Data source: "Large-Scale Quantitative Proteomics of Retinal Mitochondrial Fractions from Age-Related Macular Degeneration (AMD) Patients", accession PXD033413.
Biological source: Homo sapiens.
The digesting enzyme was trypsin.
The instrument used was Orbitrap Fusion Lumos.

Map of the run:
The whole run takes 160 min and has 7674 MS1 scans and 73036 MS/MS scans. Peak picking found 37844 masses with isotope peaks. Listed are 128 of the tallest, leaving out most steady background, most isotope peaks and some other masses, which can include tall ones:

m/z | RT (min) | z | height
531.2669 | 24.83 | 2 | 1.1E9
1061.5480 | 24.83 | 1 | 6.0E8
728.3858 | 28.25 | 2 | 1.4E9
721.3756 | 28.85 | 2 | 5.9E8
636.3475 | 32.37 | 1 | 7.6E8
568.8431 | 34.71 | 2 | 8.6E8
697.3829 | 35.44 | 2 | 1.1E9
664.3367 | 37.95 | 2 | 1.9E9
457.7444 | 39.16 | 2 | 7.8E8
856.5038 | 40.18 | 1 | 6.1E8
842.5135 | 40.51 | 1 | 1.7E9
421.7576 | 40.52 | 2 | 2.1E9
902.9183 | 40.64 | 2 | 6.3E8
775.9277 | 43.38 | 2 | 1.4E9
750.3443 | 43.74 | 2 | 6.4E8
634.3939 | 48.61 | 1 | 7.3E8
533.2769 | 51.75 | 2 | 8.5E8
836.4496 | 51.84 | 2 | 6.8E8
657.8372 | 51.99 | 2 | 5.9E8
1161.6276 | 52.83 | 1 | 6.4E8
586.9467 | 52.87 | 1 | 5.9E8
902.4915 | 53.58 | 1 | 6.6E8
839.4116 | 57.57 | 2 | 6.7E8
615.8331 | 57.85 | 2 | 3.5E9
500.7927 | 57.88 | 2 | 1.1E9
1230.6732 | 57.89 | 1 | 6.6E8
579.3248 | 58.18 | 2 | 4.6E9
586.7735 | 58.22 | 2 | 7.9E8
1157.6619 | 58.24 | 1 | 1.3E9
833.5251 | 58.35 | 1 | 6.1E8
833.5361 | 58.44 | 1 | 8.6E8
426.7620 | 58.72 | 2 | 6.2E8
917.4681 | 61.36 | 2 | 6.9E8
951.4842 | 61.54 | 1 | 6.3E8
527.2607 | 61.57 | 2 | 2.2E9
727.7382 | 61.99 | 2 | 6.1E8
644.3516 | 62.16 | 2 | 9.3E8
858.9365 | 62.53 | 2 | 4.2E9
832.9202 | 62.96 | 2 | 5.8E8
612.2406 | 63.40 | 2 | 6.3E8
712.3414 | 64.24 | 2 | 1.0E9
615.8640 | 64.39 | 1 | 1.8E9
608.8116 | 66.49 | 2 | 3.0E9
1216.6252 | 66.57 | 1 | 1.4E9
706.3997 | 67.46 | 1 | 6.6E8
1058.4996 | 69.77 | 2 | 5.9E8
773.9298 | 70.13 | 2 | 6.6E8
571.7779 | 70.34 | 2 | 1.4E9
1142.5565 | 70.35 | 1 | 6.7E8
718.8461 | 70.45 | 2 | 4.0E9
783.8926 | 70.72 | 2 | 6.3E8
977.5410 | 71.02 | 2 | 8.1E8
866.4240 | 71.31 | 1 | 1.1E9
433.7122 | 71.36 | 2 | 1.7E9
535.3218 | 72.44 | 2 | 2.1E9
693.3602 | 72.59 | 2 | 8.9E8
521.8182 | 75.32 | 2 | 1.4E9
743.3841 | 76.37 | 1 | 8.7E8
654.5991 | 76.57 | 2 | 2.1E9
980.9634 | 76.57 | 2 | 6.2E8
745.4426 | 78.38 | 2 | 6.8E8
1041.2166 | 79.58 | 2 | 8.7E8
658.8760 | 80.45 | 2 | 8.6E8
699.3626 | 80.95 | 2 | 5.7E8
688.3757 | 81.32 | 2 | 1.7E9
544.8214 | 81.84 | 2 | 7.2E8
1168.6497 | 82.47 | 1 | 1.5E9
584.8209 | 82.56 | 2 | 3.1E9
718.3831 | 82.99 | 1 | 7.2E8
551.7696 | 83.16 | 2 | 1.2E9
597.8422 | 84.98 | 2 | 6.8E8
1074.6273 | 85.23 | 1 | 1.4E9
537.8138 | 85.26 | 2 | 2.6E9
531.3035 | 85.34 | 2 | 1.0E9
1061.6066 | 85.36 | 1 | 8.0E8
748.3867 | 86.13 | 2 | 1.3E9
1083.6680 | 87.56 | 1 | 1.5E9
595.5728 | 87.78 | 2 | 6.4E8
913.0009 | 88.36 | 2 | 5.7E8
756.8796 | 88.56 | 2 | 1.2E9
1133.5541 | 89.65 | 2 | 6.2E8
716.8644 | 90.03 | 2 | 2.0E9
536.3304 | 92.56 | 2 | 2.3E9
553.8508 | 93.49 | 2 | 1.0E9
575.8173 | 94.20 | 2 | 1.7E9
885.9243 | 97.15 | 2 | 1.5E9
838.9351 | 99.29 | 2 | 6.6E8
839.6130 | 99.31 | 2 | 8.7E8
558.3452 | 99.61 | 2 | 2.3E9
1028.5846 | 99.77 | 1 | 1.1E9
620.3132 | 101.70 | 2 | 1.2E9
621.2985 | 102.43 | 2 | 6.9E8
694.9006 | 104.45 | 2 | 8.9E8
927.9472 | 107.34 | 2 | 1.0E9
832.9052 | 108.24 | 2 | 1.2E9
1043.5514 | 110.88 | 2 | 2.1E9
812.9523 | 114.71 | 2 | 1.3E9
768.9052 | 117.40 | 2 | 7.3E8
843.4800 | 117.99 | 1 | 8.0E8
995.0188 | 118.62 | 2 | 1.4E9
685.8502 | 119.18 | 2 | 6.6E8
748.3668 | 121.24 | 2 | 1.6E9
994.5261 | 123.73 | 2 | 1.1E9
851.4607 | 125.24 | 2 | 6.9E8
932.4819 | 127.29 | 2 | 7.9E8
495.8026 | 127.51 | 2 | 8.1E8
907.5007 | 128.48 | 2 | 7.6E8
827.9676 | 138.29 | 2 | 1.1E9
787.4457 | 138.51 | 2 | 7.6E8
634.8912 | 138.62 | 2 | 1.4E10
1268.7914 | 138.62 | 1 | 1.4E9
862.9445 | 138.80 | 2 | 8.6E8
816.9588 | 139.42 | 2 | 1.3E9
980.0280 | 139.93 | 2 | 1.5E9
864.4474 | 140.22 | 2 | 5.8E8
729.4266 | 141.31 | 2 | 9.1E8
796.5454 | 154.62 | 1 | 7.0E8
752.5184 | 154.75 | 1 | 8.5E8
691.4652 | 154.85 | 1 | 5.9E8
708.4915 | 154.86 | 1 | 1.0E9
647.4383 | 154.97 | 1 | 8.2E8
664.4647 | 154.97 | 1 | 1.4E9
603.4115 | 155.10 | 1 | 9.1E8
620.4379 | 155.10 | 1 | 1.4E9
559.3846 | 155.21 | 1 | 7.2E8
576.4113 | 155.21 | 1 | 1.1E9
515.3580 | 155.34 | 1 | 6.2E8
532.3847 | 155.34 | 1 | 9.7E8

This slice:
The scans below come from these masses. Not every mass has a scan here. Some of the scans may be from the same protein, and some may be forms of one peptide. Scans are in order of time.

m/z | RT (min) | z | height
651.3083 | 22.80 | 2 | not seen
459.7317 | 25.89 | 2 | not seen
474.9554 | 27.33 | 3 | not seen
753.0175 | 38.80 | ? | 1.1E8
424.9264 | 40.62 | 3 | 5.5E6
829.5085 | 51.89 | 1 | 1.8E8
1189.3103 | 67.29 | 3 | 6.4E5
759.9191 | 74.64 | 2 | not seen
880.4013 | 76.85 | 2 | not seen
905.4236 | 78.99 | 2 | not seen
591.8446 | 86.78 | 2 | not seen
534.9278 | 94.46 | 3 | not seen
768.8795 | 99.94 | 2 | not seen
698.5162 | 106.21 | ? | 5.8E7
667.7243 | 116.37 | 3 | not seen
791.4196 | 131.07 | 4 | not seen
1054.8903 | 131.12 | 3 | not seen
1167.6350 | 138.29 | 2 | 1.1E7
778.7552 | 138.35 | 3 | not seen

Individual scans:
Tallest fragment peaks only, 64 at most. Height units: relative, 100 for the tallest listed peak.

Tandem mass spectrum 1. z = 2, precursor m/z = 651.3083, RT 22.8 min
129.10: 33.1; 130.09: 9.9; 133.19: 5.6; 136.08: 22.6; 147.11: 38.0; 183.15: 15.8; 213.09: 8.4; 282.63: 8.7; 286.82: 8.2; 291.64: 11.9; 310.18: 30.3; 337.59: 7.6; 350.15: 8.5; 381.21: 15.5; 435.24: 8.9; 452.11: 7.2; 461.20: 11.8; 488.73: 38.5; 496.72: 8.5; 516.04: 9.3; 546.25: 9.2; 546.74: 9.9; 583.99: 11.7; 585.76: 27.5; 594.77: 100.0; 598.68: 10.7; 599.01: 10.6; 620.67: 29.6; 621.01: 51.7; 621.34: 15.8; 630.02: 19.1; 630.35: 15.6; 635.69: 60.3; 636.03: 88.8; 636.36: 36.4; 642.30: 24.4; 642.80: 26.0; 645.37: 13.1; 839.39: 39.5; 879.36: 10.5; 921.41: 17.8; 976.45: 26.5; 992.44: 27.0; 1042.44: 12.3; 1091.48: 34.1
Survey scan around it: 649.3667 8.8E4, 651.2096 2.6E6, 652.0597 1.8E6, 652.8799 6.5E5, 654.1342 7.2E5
Fragment assignments: 147.11: y1 +K | 310.18: y2 +Y | 381.21: y3 +A | 839.39: y7 | 976.45: y8 +H | 488.73: y8^2 | 1091.48: y9 +D | 546.25: y9^2 | 594.77: y10^2 +P | 921.41: b8 | 461.20: b8^2 | 992.44: b9 +A | 496.72: b9^2 | 129.10: y1-18 | 130.09: y1-17 | 585.76: y10-18^2 | 183.15: a2 | 642.30: precursor-18^2 | 642.80: precursor-17^2 | 213.09: int(PD) | 350.15: int(PDH) | 136.08: imm Y
Sequence: LPDHSENQAYK
Confidence in the match: 0.99
Protein: Interphotoreceptor matrix proteoglycan 1 (IMPG1, Q17R60)

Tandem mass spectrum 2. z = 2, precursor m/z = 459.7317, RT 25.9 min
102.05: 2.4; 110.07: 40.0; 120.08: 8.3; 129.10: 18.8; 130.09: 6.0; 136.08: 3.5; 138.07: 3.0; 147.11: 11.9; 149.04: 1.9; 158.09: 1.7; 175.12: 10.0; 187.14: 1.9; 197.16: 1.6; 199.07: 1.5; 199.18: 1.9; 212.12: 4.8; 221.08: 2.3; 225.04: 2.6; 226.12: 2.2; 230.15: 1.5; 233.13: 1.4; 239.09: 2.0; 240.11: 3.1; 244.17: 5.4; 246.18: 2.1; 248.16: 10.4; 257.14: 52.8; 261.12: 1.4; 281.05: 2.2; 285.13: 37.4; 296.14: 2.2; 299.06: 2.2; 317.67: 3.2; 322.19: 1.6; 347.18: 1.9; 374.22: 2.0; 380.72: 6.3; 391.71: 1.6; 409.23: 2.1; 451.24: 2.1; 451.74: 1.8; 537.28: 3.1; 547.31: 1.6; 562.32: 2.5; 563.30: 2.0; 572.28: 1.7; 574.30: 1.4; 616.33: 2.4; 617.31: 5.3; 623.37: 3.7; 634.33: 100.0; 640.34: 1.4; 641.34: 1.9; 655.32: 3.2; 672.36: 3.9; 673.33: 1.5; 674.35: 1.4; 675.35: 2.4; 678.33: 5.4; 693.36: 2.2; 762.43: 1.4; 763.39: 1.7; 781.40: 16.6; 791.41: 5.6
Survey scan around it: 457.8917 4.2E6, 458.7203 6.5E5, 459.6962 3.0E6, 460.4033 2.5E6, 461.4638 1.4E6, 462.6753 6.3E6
Fragment assignments: 175.12: y1 +R | 374.22: y3 +AQ | 537.28: y4 +Y | 634.33: y5 +P | 317.67: y5^2 | 781.40: y6 +F | 285.13: b2 +HF | 158.09: y1-17 | 617.31: y5-17 | 257.14: a2 | 233.13: int(PY-28) | 261.12: int(PY) | 110.07: imm H | 120.08: imm F | 136.08: imm Y
Sequence: HFPYAQR
Confidence in the match: 0.99
Protein: Nucleotide exchange factor SIL1 (SIL1, Q9H173)
Probable second peptide in the scan: KLDLSDTK (2+, m/z 460.26): 147.11: y1 | 248.16: y2 | 563.30: y5 | 672.36: b6 | 678.33: y6 | 791.41: y7

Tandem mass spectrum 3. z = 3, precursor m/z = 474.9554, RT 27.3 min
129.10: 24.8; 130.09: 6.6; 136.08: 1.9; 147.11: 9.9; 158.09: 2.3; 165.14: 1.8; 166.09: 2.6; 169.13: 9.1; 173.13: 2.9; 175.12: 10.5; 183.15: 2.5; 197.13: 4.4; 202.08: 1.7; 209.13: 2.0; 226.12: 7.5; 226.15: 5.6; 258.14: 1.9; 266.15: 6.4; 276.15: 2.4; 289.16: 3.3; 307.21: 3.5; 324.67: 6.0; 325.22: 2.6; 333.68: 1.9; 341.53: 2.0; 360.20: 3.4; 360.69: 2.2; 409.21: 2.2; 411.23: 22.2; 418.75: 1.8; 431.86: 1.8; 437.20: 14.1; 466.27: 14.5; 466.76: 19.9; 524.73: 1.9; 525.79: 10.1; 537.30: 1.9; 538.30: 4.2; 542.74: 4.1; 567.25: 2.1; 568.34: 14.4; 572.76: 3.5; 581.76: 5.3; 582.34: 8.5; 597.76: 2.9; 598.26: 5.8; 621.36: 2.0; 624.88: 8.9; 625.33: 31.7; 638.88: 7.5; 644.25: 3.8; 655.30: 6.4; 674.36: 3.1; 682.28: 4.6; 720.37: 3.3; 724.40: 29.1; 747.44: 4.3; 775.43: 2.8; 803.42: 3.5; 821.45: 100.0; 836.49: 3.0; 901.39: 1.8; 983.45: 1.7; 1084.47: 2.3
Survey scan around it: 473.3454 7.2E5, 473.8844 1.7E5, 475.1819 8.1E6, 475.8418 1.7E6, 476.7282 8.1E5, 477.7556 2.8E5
Fragment assignments: 147.11: y1 +K | 582.34: b5 | 525.79: b9^2 | 638.88: b11^2 +II | 129.10: y1-18 | 130.09: y1-17 | 173.13: a2
Sequence: SLRPQSRPQIIK
Confidence in the match: 0.90
Protein: Semaphorin-4A (SEMA4A, Q9H3S1)

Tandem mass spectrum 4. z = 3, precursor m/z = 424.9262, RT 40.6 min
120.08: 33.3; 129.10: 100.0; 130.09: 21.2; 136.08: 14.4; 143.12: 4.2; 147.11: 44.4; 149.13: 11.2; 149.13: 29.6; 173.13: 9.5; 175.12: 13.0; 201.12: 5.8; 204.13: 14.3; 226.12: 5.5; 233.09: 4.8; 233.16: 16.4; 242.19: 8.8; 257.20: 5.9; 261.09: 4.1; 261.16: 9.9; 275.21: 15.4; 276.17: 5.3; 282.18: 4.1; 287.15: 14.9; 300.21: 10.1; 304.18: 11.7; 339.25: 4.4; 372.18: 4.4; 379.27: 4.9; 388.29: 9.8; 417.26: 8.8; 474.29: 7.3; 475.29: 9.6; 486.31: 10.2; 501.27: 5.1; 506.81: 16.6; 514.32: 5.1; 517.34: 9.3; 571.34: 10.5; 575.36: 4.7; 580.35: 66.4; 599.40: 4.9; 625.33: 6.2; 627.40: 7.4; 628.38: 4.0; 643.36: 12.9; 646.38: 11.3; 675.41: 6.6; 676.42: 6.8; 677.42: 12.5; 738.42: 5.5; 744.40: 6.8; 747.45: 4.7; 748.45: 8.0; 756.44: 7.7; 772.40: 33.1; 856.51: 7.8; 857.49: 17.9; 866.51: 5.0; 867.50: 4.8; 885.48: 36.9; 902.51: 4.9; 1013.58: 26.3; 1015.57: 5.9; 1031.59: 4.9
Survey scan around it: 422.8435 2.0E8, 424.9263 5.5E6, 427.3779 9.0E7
Fragment assignments: 147.11: y1 +K | 275.21: y2 +K | 388.29: y3 +L | 517.34: y4 +E | 646.38: y5 +E | 856.51: y7 +PI | 506.81: y8^2 +R | 580.35: y9^2 +F | 261.16: b2 +LF | 417.26: b3 +R | 514.32: b4 +P | 627.40: b5 +I | 756.44: b6 +E | 885.48: b7 +E | 129.10: y1-18 | 130.09: y1-17 | 257.20: y2-18 | 571.34: y9-18^2 | 738.42: b6-18 | 233.16: a2 | 599.40: a5 | 857.49: a7 | 242.19: int(LK) | 304.18: int(FR) | 372.18: int(IEE) | 120.08: imm F
Sequence: LFRPIEELKK
Confidence in the match: 0.99
Protein: Nucleotide exchange factor SIL1 (SIL1, Q9H173)

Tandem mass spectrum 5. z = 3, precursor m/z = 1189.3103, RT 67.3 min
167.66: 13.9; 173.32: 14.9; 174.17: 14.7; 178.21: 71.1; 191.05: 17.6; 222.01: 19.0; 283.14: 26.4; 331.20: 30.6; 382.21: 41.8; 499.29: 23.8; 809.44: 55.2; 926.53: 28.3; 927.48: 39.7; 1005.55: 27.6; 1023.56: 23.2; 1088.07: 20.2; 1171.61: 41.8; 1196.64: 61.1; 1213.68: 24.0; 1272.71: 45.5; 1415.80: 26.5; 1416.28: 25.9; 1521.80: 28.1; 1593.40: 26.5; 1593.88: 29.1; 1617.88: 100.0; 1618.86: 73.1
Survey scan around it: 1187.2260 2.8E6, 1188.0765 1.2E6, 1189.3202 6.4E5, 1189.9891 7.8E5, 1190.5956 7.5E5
Fragment assignments: 331.20: y3 +PSK | 499.29: y5 +PA | 1196.64: y12 | 1617.88: y17 | 809.44: y17^2 | 382.21: b4 | 1023.56: b11 | 1005.55: b11-18 | 283.14: int(PAN)
Sequence: VPANPASVSTVPSKLPTSSKPPGAVPSNALTNPAPSK
Confidence in the match: 0.60
Protein: Mitochondrial antiviral-signaling protein (MAVS, Q7Z434), if the peptide is right

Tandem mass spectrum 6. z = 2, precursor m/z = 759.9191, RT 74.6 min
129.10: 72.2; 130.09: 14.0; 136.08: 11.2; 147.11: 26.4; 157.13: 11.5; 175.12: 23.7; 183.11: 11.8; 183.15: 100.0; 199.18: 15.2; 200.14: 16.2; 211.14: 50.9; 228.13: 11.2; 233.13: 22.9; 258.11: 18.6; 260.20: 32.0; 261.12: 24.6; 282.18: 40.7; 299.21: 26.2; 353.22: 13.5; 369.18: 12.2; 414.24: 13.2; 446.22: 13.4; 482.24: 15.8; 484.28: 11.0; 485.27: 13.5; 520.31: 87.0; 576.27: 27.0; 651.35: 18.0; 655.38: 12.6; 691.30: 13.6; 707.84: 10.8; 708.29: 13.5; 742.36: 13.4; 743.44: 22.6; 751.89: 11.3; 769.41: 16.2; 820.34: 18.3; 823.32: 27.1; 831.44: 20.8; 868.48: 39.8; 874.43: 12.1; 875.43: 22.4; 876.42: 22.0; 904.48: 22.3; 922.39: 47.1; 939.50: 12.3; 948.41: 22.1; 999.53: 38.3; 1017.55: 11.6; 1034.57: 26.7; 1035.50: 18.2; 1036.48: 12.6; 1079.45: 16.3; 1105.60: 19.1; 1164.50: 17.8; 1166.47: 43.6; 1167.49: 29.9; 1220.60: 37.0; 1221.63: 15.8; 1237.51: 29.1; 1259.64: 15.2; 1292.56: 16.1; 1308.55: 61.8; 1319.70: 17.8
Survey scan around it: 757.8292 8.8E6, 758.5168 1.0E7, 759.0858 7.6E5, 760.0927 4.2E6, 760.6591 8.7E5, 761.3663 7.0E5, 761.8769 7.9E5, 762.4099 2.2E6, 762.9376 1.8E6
Fragment assignments: 147.11: y1 +K | 260.20: y2 +I | 520.31: y4 +PY | 651.35: y5 +M | 1034.57: y9 | 1105.60: y10 +A | 1319.70: y12 +VD | 200.14: b2 +KA | 299.21: b3 +V | 414.24: b4 +D | 485.27: b5 +A | 655.38: b7 +GL | 769.41: b8 +N | 868.48: b9 +V | 999.53: b10 +M | 1259.64: b12 +PY | 129.10: y1-18 | 130.09: y1-17 | 1017.55: y9-17 | 183.11: b2-17 | 282.18: b3-17 | 136.08: imm Y
Sequence: KAVDAGLNVMPYIK
Confidence in the match: 0.99
Protein: Cytoplasmic aconitate hydratase (ACO1, P21399)

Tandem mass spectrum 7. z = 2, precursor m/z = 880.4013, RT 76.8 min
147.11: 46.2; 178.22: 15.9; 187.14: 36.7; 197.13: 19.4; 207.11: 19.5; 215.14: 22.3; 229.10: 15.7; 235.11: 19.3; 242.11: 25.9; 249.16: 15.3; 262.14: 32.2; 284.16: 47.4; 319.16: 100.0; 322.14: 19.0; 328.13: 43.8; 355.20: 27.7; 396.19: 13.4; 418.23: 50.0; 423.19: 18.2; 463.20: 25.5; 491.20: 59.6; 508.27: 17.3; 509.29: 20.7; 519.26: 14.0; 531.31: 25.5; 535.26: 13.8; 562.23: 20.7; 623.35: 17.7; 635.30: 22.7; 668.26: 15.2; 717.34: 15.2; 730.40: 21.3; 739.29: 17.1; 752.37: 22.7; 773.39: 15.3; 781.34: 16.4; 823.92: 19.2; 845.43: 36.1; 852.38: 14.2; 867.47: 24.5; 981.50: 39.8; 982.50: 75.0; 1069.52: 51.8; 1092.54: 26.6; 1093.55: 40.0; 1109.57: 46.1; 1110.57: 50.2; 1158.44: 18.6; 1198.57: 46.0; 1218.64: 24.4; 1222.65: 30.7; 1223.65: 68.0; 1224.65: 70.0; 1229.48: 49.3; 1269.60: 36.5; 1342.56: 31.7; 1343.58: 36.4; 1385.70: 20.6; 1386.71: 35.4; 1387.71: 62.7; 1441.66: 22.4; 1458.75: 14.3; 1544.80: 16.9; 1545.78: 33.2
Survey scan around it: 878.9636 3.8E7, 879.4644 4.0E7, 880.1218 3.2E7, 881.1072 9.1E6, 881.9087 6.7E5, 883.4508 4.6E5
Fragment assignments: 147.11: y1 +K | 262.14: y2 +D | 319.16: y3 +G | 418.23: y4 +V | 531.31: y5 +L | 730.40: y7 +QA | 845.43: y8 +D | 982.50: y9 +H | 1069.52: y10 +S | 535.26: y10^2 | 1198.57: y11 +E | 1269.60: y12 +A | 635.30: y12^2 | 328.13: b3 +C[+39.9949]IA | 491.20: b4 +Y | 562.23: b5 +A | 1158.44: b10 | 1229.48: b11 +A | 1342.56: b12 +L | 229.10: a2 | 463.20: a4 | 207.11: int(AY-28) | 235.11: int(AY)
Sequence: C[+39.9949]IAYAESHDQALVGDK
Confidence in the match: 0.70
Protein: 1,4-alpha-glucan-branching enzyme (GBE1, Q04446), if the peptide is right

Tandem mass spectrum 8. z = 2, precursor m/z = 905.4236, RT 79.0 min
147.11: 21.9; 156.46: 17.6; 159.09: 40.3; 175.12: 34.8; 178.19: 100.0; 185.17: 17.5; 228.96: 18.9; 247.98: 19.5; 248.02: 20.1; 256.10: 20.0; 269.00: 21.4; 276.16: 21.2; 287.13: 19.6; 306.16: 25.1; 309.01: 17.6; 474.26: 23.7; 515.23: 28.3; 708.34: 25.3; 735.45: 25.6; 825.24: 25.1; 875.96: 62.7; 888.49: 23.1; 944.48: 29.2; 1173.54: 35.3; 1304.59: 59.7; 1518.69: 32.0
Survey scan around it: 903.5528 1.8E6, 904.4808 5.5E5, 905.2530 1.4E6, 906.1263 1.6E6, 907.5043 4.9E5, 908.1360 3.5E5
Fragment assignments: 175.12: y1 +R | 944.48: y8 | 1173.54: y10 +ND | 1304.59: y11 +M | 1518.69: y13 +DV
Sequence: KYDVMNDMMSLGIHR
Confidence in the match: 0.90
Protein: 2-methoxy-6-polyprenyl-1,4-benzoquinol methylase, mitochondrial (COQ5, Q5HYK3)

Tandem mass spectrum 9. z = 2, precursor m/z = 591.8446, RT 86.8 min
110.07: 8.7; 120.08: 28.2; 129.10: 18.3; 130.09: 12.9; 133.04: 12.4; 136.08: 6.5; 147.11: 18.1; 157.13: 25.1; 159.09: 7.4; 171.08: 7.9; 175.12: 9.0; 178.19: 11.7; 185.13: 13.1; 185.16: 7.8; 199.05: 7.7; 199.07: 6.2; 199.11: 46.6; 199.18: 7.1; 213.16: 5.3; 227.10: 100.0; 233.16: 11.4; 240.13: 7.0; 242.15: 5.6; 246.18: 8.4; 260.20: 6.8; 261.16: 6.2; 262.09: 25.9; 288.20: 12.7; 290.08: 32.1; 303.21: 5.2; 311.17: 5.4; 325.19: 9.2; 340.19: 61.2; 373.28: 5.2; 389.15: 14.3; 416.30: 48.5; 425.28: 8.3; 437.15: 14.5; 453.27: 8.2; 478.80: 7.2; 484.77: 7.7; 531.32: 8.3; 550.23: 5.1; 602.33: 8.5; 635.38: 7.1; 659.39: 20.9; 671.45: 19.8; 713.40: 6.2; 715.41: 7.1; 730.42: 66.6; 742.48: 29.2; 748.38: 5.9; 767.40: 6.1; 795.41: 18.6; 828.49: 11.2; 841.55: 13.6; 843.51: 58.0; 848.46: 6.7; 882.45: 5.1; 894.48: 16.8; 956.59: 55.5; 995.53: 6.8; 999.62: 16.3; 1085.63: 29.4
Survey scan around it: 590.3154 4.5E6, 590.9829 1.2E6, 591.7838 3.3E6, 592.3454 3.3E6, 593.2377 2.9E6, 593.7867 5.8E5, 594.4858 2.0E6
Fragment assignments: 147.11: y1 +K | 303.21: y2 +R | 602.33: y5 +DPS | 715.41: y6 +L | 843.51: y7 +K | 956.59: y8 +L | 478.80: y8^2 | 1085.63: y9 +E | 227.10: b2 +PE | 340.19: b3 +L | 129.10: y1-18 | 130.09: y1-17 | 199.11: a2
Sequence: PELKLDPSRK
Confidence in the match: 0.65
Alternatives: EPLKLDPSRK (prob. 0.10)
The peaks leave doubt about the order of one residue pair.

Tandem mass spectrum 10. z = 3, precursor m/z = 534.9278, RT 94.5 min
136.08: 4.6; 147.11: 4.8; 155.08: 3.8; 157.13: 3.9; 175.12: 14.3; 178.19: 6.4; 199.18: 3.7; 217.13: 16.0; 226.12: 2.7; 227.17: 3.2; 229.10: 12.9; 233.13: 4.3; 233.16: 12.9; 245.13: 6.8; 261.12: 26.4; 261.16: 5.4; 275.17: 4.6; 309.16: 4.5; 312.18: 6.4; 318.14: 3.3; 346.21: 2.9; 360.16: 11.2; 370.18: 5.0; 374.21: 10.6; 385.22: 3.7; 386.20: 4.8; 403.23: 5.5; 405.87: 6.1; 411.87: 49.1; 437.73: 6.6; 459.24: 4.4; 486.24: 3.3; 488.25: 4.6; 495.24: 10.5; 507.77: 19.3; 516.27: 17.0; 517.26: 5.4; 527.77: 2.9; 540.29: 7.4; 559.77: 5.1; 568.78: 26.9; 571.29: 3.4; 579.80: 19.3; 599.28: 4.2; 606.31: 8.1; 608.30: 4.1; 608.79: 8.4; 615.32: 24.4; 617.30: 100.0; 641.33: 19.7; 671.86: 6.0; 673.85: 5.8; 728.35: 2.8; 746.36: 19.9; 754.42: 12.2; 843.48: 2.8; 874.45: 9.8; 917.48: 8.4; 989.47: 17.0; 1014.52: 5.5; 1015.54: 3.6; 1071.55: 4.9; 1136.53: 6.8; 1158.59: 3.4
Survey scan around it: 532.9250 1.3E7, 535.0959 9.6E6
Fragment assignments: 175.12: y1 +R | 312.18: y2 +H | 459.24: y3 +F | 516.27: y4 +G | 746.36: y6 +ET | 874.45: y7 +K | 437.73: y7^2 | 989.47: y8 +D | 495.24: y8^2 | 568.78: y9^2 +F | 411.87: y10^3 +P | 673.85: y11^2 +L | 370.18: b3 +C[+39.9949]IL | 728.35: y6-18 | 486.24: y8-18^2 | 559.77: y9-18^2 | 608.30: y10-18^2 | 608.79: y10-17^2 | 229.10: a2 | 199.18: int(IL-28) | 217.13: int(PF-28) | 227.17: int(IL) | 245.13: int(PF) | 360.16: int(PFD) | 488.25: int(PFDK)
Sequence: C[+39.9949]ILPFDKETGFHR
Confidence in the match: 0.75
Protein: SRA stem-loop-interacting RNA-binding protein, mitochondrial (SLIRP, Q9GZT3), if the peptide is right

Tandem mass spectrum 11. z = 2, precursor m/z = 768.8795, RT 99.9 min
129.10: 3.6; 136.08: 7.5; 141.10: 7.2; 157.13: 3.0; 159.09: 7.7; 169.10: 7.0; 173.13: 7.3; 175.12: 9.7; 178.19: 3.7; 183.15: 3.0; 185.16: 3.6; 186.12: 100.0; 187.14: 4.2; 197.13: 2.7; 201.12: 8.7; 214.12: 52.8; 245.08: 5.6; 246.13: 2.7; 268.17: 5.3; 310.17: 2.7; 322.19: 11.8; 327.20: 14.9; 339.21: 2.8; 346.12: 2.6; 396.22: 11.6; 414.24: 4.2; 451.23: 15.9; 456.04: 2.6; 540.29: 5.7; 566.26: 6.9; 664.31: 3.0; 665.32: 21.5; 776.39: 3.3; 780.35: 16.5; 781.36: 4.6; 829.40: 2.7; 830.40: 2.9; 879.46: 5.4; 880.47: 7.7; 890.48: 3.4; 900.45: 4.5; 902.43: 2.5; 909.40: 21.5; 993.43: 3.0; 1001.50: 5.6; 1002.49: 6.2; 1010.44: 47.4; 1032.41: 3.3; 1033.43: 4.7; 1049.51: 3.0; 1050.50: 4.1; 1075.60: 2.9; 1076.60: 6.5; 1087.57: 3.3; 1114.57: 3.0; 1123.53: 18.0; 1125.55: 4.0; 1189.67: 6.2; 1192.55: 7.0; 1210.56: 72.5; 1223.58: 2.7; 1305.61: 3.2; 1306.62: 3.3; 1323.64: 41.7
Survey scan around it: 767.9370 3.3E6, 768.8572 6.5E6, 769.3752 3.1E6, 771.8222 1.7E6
Fragment assignments: 175.12: y1 +R | 322.19: y2 +F | 451.23: y3 +E | 566.26: y4 +D | 665.32: y5 +V | 780.35: y6 +D | 909.40: y7 +E | 1010.44: y8 +T | 1123.53: y9 +L | 1210.56: y10 +S | 1323.64: y11 +I | 214.12: b2 +NV | 327.20: b3 +I | 414.24: b4 +S | 1192.55: y10-18 | 1306.62: y11-17 | 310.17: b3-17 | 396.22: b4-18 | 186.12: a2 | 173.13: int(IS-28) | 201.12: int(IS) | 245.08: int(ED)
Sequence: NVISLTEDVDEFR
Confidence in the match: 0.99
Protein: Integrin beta-4 (ITGB4, P16144)
Probable second peptide in the scan: ALAFHPIEPVLITASEDHTLK (3+, m/z 768.08): 540.29: b5 | 829.40: y7 | 1075.60: b10 | 1114.57: y10

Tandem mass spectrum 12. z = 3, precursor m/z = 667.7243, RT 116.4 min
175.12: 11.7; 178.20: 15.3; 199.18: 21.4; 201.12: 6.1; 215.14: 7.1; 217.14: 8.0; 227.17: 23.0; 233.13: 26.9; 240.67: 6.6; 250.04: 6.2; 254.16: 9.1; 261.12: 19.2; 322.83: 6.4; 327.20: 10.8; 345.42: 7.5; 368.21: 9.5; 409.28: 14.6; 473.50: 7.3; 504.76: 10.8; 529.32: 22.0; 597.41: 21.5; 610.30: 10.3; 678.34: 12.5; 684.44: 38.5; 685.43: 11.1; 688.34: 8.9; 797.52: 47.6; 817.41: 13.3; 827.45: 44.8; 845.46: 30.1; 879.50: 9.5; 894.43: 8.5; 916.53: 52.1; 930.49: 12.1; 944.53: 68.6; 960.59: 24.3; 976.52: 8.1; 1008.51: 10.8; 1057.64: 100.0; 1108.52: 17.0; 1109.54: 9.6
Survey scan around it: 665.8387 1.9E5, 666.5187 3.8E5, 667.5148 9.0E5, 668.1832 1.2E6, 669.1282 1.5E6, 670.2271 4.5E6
Fragment assignments: 175.12: y1 +R | 597.41: y5 | 684.44: y6 +S | 797.52: y7 +L | 960.59: y8 +Y | 1057.64: y9 +P | 529.32: y9^2 | 254.16: b2 +RP | 368.21: b3 +N | 233.13: b4^2 +P | 845.46: b8 | 944.53: b9 +V | 827.45: b8-18 | 916.53: a9 | 201.12: int(LS) | 261.12: int(PY)
Sequence: RPNPPPVSVPYLSPLVLR
Confidence in the match: 0.99
Protein: DENN domain-containing protein 4C (DENND4C, Q5VZ89)

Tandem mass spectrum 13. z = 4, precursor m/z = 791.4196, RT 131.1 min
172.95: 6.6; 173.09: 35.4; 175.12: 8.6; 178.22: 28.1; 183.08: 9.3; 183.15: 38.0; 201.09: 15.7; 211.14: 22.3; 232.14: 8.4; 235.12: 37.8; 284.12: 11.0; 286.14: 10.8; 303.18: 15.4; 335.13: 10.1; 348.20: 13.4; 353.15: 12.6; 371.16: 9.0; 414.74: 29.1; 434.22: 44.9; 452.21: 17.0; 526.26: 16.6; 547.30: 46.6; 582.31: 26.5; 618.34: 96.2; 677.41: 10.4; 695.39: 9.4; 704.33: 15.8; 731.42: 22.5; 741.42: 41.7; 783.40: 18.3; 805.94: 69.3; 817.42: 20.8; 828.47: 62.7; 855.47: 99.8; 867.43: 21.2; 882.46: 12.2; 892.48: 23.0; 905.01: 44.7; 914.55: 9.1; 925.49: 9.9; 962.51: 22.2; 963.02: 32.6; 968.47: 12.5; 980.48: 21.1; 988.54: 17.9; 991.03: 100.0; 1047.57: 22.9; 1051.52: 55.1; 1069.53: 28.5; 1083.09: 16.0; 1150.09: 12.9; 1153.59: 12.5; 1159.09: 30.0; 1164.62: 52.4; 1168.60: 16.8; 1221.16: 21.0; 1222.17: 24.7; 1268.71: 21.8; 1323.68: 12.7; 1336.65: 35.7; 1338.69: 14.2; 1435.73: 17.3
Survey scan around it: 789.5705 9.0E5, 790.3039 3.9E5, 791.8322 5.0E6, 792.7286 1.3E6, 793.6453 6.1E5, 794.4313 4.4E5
Fragment assignments: 175.12: y1 +R | 232.14: y2 +G | 303.18: y3 +A | 434.22: y4 +M | 547.30: y5 +I | 618.34: y6 +A | 731.42: y7 +I | 828.47: y8 +P | 414.74: y8^2 | 1268.71: y12 | 741.42: y14^2 +GR | 805.94: y15^2 +E | 855.47: y16^2 +V | 905.01: y17^2 +V | 962.51: y18^2 +D | 991.03: y19^2 +G | 1047.57: y20^2 +I | 1083.09: y21^2 +A | 1164.62: y22^2 +Y | 1221.16: y23^2 +I | 892.48: y25^3 +PH | 201.09: b2 +EA | 1069.53: b10 | 183.08: b2-18 | 284.12: b3-18 | 371.16: b4-18 | 704.33: b7-18 | 817.42: b8-18 | 980.48: b9-18 | 1051.52: b10-18 | 526.26: b10-18^2 | 1336.65: b13-18 | 1435.73: b14-18 | 1159.09: b22-18^2 | 173.09: a2 | 183.15: int(PI-28) | 211.14: int(PI) | 235.12: int(PH) | 348.20: int(PHI) | 582.31: int(PHIYA) | 963.02: y18^2 isotope
Sequence: EATSVPHIYAIGDVVEGRPELTPIAIMAGR
Confidence in the match: 0.99
Protein: Thioredoxin reductase 2, mitochondrial (TXNRD2, Q9NNW7)

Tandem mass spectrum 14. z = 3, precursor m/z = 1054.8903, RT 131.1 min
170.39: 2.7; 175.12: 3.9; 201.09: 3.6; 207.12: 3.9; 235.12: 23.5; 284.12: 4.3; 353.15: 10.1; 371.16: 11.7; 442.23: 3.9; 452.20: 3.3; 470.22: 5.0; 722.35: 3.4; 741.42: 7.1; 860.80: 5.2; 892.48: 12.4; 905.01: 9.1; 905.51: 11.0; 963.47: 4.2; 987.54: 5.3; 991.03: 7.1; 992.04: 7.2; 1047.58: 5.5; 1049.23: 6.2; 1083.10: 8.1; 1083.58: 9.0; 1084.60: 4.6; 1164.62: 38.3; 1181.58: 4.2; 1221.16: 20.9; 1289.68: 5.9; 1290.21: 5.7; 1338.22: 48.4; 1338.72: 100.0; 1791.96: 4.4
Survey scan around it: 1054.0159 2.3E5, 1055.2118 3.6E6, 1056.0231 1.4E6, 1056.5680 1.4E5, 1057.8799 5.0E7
The same neutral mass as scan 13, at another charge and at about the same time. The peaks in common include that scan's y1, y14^2, y17^2, y19^2, y20^2, y21^2, y22^2 and y23^2.
Fragment assignments: 175.12: y1 +R | 741.42: y14^2 | 905.01: y17^2 +VVE | 991.03: y19^2 +GD | 1047.58: y20^2 +I | 1083.10: y21^2 +A | 1164.62: y22^2 +Y | 1221.16: y23^2 +I | 1289.68: y24^2 +H | 1338.22: y25^2 +P | 201.09: b2 +EA | 722.35: b7 | 1791.96: y17-17 | 284.12: b3-18 | 371.16: b4-18 | 470.22: b5-18 | 1049.23: precursor-17^3 | 207.12: int(PH-28) | 235.12: int(PH) | 905.51: y17^2 isotope | 1338.72: y25^2 isotope
Sequence: EATSVPHIYAIGDVVEGRPELTPIAIMAGR
Confidence in the match: 0.90
Protein: Thioredoxin reductase 2, mitochondrial (TXNRD2, Q9NNW7)

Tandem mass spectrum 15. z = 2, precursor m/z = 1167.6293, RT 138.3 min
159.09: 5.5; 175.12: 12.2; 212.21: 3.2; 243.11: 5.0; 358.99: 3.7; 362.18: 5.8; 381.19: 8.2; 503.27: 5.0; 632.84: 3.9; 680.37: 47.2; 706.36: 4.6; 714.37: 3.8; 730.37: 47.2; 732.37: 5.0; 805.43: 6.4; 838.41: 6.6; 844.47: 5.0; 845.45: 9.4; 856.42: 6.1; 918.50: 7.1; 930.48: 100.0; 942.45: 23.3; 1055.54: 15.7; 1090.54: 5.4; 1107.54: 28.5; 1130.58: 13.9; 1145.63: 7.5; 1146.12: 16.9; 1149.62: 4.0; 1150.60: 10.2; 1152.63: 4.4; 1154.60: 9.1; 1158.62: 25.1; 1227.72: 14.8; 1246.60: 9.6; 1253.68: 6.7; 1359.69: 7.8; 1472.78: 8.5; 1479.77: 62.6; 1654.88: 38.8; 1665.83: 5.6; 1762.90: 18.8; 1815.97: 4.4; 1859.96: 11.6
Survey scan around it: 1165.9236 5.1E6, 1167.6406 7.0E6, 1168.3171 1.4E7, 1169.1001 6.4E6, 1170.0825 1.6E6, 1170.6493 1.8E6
Fragment assignments: 175.12: y1 +R | 680.37: y6 | 1107.54: y11 | 243.11: b3 +GAN | 732.37: b7 | 845.45: b8 +I | 1227.72: b11 +LLR | 1654.88: b16 | 1472.78: y14-17 | 1158.62: precursor-18^2
Sequence: GANFLTQILLRPGASDLTGSFR
Confidence in the match: 0.90
Protein: Dolichol-phosphate mannosyltransferase subunit 1 (DPM1, O60762)

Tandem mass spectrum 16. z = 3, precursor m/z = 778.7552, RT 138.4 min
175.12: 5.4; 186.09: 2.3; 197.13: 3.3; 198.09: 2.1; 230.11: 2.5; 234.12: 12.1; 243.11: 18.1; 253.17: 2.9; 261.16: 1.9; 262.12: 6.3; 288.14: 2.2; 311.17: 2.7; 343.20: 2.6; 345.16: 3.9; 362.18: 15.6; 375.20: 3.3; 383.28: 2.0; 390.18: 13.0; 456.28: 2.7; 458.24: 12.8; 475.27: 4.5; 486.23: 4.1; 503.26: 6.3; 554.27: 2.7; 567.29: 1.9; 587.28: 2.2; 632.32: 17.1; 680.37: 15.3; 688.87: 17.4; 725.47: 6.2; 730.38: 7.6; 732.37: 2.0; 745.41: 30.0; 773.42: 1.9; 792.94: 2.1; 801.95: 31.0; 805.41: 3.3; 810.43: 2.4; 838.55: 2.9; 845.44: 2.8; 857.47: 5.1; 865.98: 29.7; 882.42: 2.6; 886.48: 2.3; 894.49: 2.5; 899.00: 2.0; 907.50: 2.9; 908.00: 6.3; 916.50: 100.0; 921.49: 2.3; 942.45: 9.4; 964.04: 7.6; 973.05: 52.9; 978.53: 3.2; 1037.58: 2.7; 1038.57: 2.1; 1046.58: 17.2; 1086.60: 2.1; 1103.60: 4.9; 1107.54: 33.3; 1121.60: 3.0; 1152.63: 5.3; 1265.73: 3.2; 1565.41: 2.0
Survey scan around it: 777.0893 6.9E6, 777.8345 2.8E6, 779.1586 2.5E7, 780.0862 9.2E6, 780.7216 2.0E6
The same neutral mass as scan 15, at another charge and at about the same time. The peaks in common include scan 15's b3, b7, y1, y6 and y11.
Fragment assignments: 175.12: y1 +R | 567.29: y5 | 680.37: y6 +L | 882.42: y8 +SD | 1107.54: y11 +PGA | 554.27: y11^2 | 632.32: y12^2 +R | 688.87: y13^2 +L | 745.41: y14^2 +L | 801.95: y15^2 +I | 865.98: y16^2 +Q | 916.50: y17^2 +T | 973.05: y18^2 +L | 1046.58: y19^2 +F | 1103.60: y20^2 +N | 243.11: b3 +GAN | 390.18: b4 +F | 503.26: b5 +L | 732.37: b7 +TQ | 792.94: y15-18^2 | 857.47: y16-17^2 | 907.50: y17-18^2 | 964.04: y18-18^2 | 1037.58: y19-18^2 | 486.23: b5-17 | 587.28: b6-17 | 362.18: a4 | 475.27: a5 | 186.09: int(AN) | 230.11: int(TQ) | 234.12: int(NF-28) | 261.16: int(FL) | 262.12: int(NF) | 343.20: int(LTQ) | 375.20: int(NFL) | 383.28: int(LLR) | 456.28: int(LTQI)
Sequence: GANFLTQILLRPGASDLTGSFR
Confidence in the match: 0.99
Protein: Dolichol-phosphate mannosyltransferase subunit 1 (DPM1, O60762)

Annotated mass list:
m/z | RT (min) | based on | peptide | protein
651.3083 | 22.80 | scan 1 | LPDHSENQAYK | IMPG1
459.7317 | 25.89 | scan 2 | HFPYAQR | SIL1
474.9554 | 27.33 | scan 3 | SLRPQSRPQIIK | SEMA4A
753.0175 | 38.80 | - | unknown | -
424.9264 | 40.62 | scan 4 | LFRPIEELKK | SIL1
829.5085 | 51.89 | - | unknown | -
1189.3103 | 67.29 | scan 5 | VPANPASVSTVPSKLPTSSKPPGAVPSNALTNPAPSK (uncertain) | MAVS, if the peptide is right
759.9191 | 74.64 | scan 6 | KAVDAGLNVMPYIK | ACO1
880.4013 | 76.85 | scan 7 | C[+39.9949]IAYAESHDQALVGDK (uncertain) | GBE1, if the peptide is right
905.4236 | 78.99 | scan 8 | KYDVMNDMMSLGIHR | COQ5
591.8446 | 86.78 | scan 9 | PELKLDPSRK (uncertain) | -
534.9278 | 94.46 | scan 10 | C[+39.9949]ILPFDKETGFHR (uncertain) | SLIRP, if the peptide is right
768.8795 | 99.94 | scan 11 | NVISLTEDVDEFR | ITGB4
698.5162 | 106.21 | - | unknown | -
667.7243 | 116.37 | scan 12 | RPNPPPVSVPYLSPLVLR | DENND4C
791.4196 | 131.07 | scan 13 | EATSVPHIYAIGDVVEGRPELTPIAIMAGR | TXNRD2
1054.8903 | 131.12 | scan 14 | EATSVPHIYAIGDVVEGRPELTPIAIMAGR | TXNRD2
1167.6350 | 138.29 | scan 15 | GANFLTQILLRPGASDLTGSFR | DPM1
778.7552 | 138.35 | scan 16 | GANFLTQILLRPGASDLTGSFR | DPM1

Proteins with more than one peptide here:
- Scans 2 and 4: 2 peptides of Nucleotide exchange factor SIL1 (SIL1, Q9H173). These scans cover residues 160-169 and 299-305 of its 461 residues.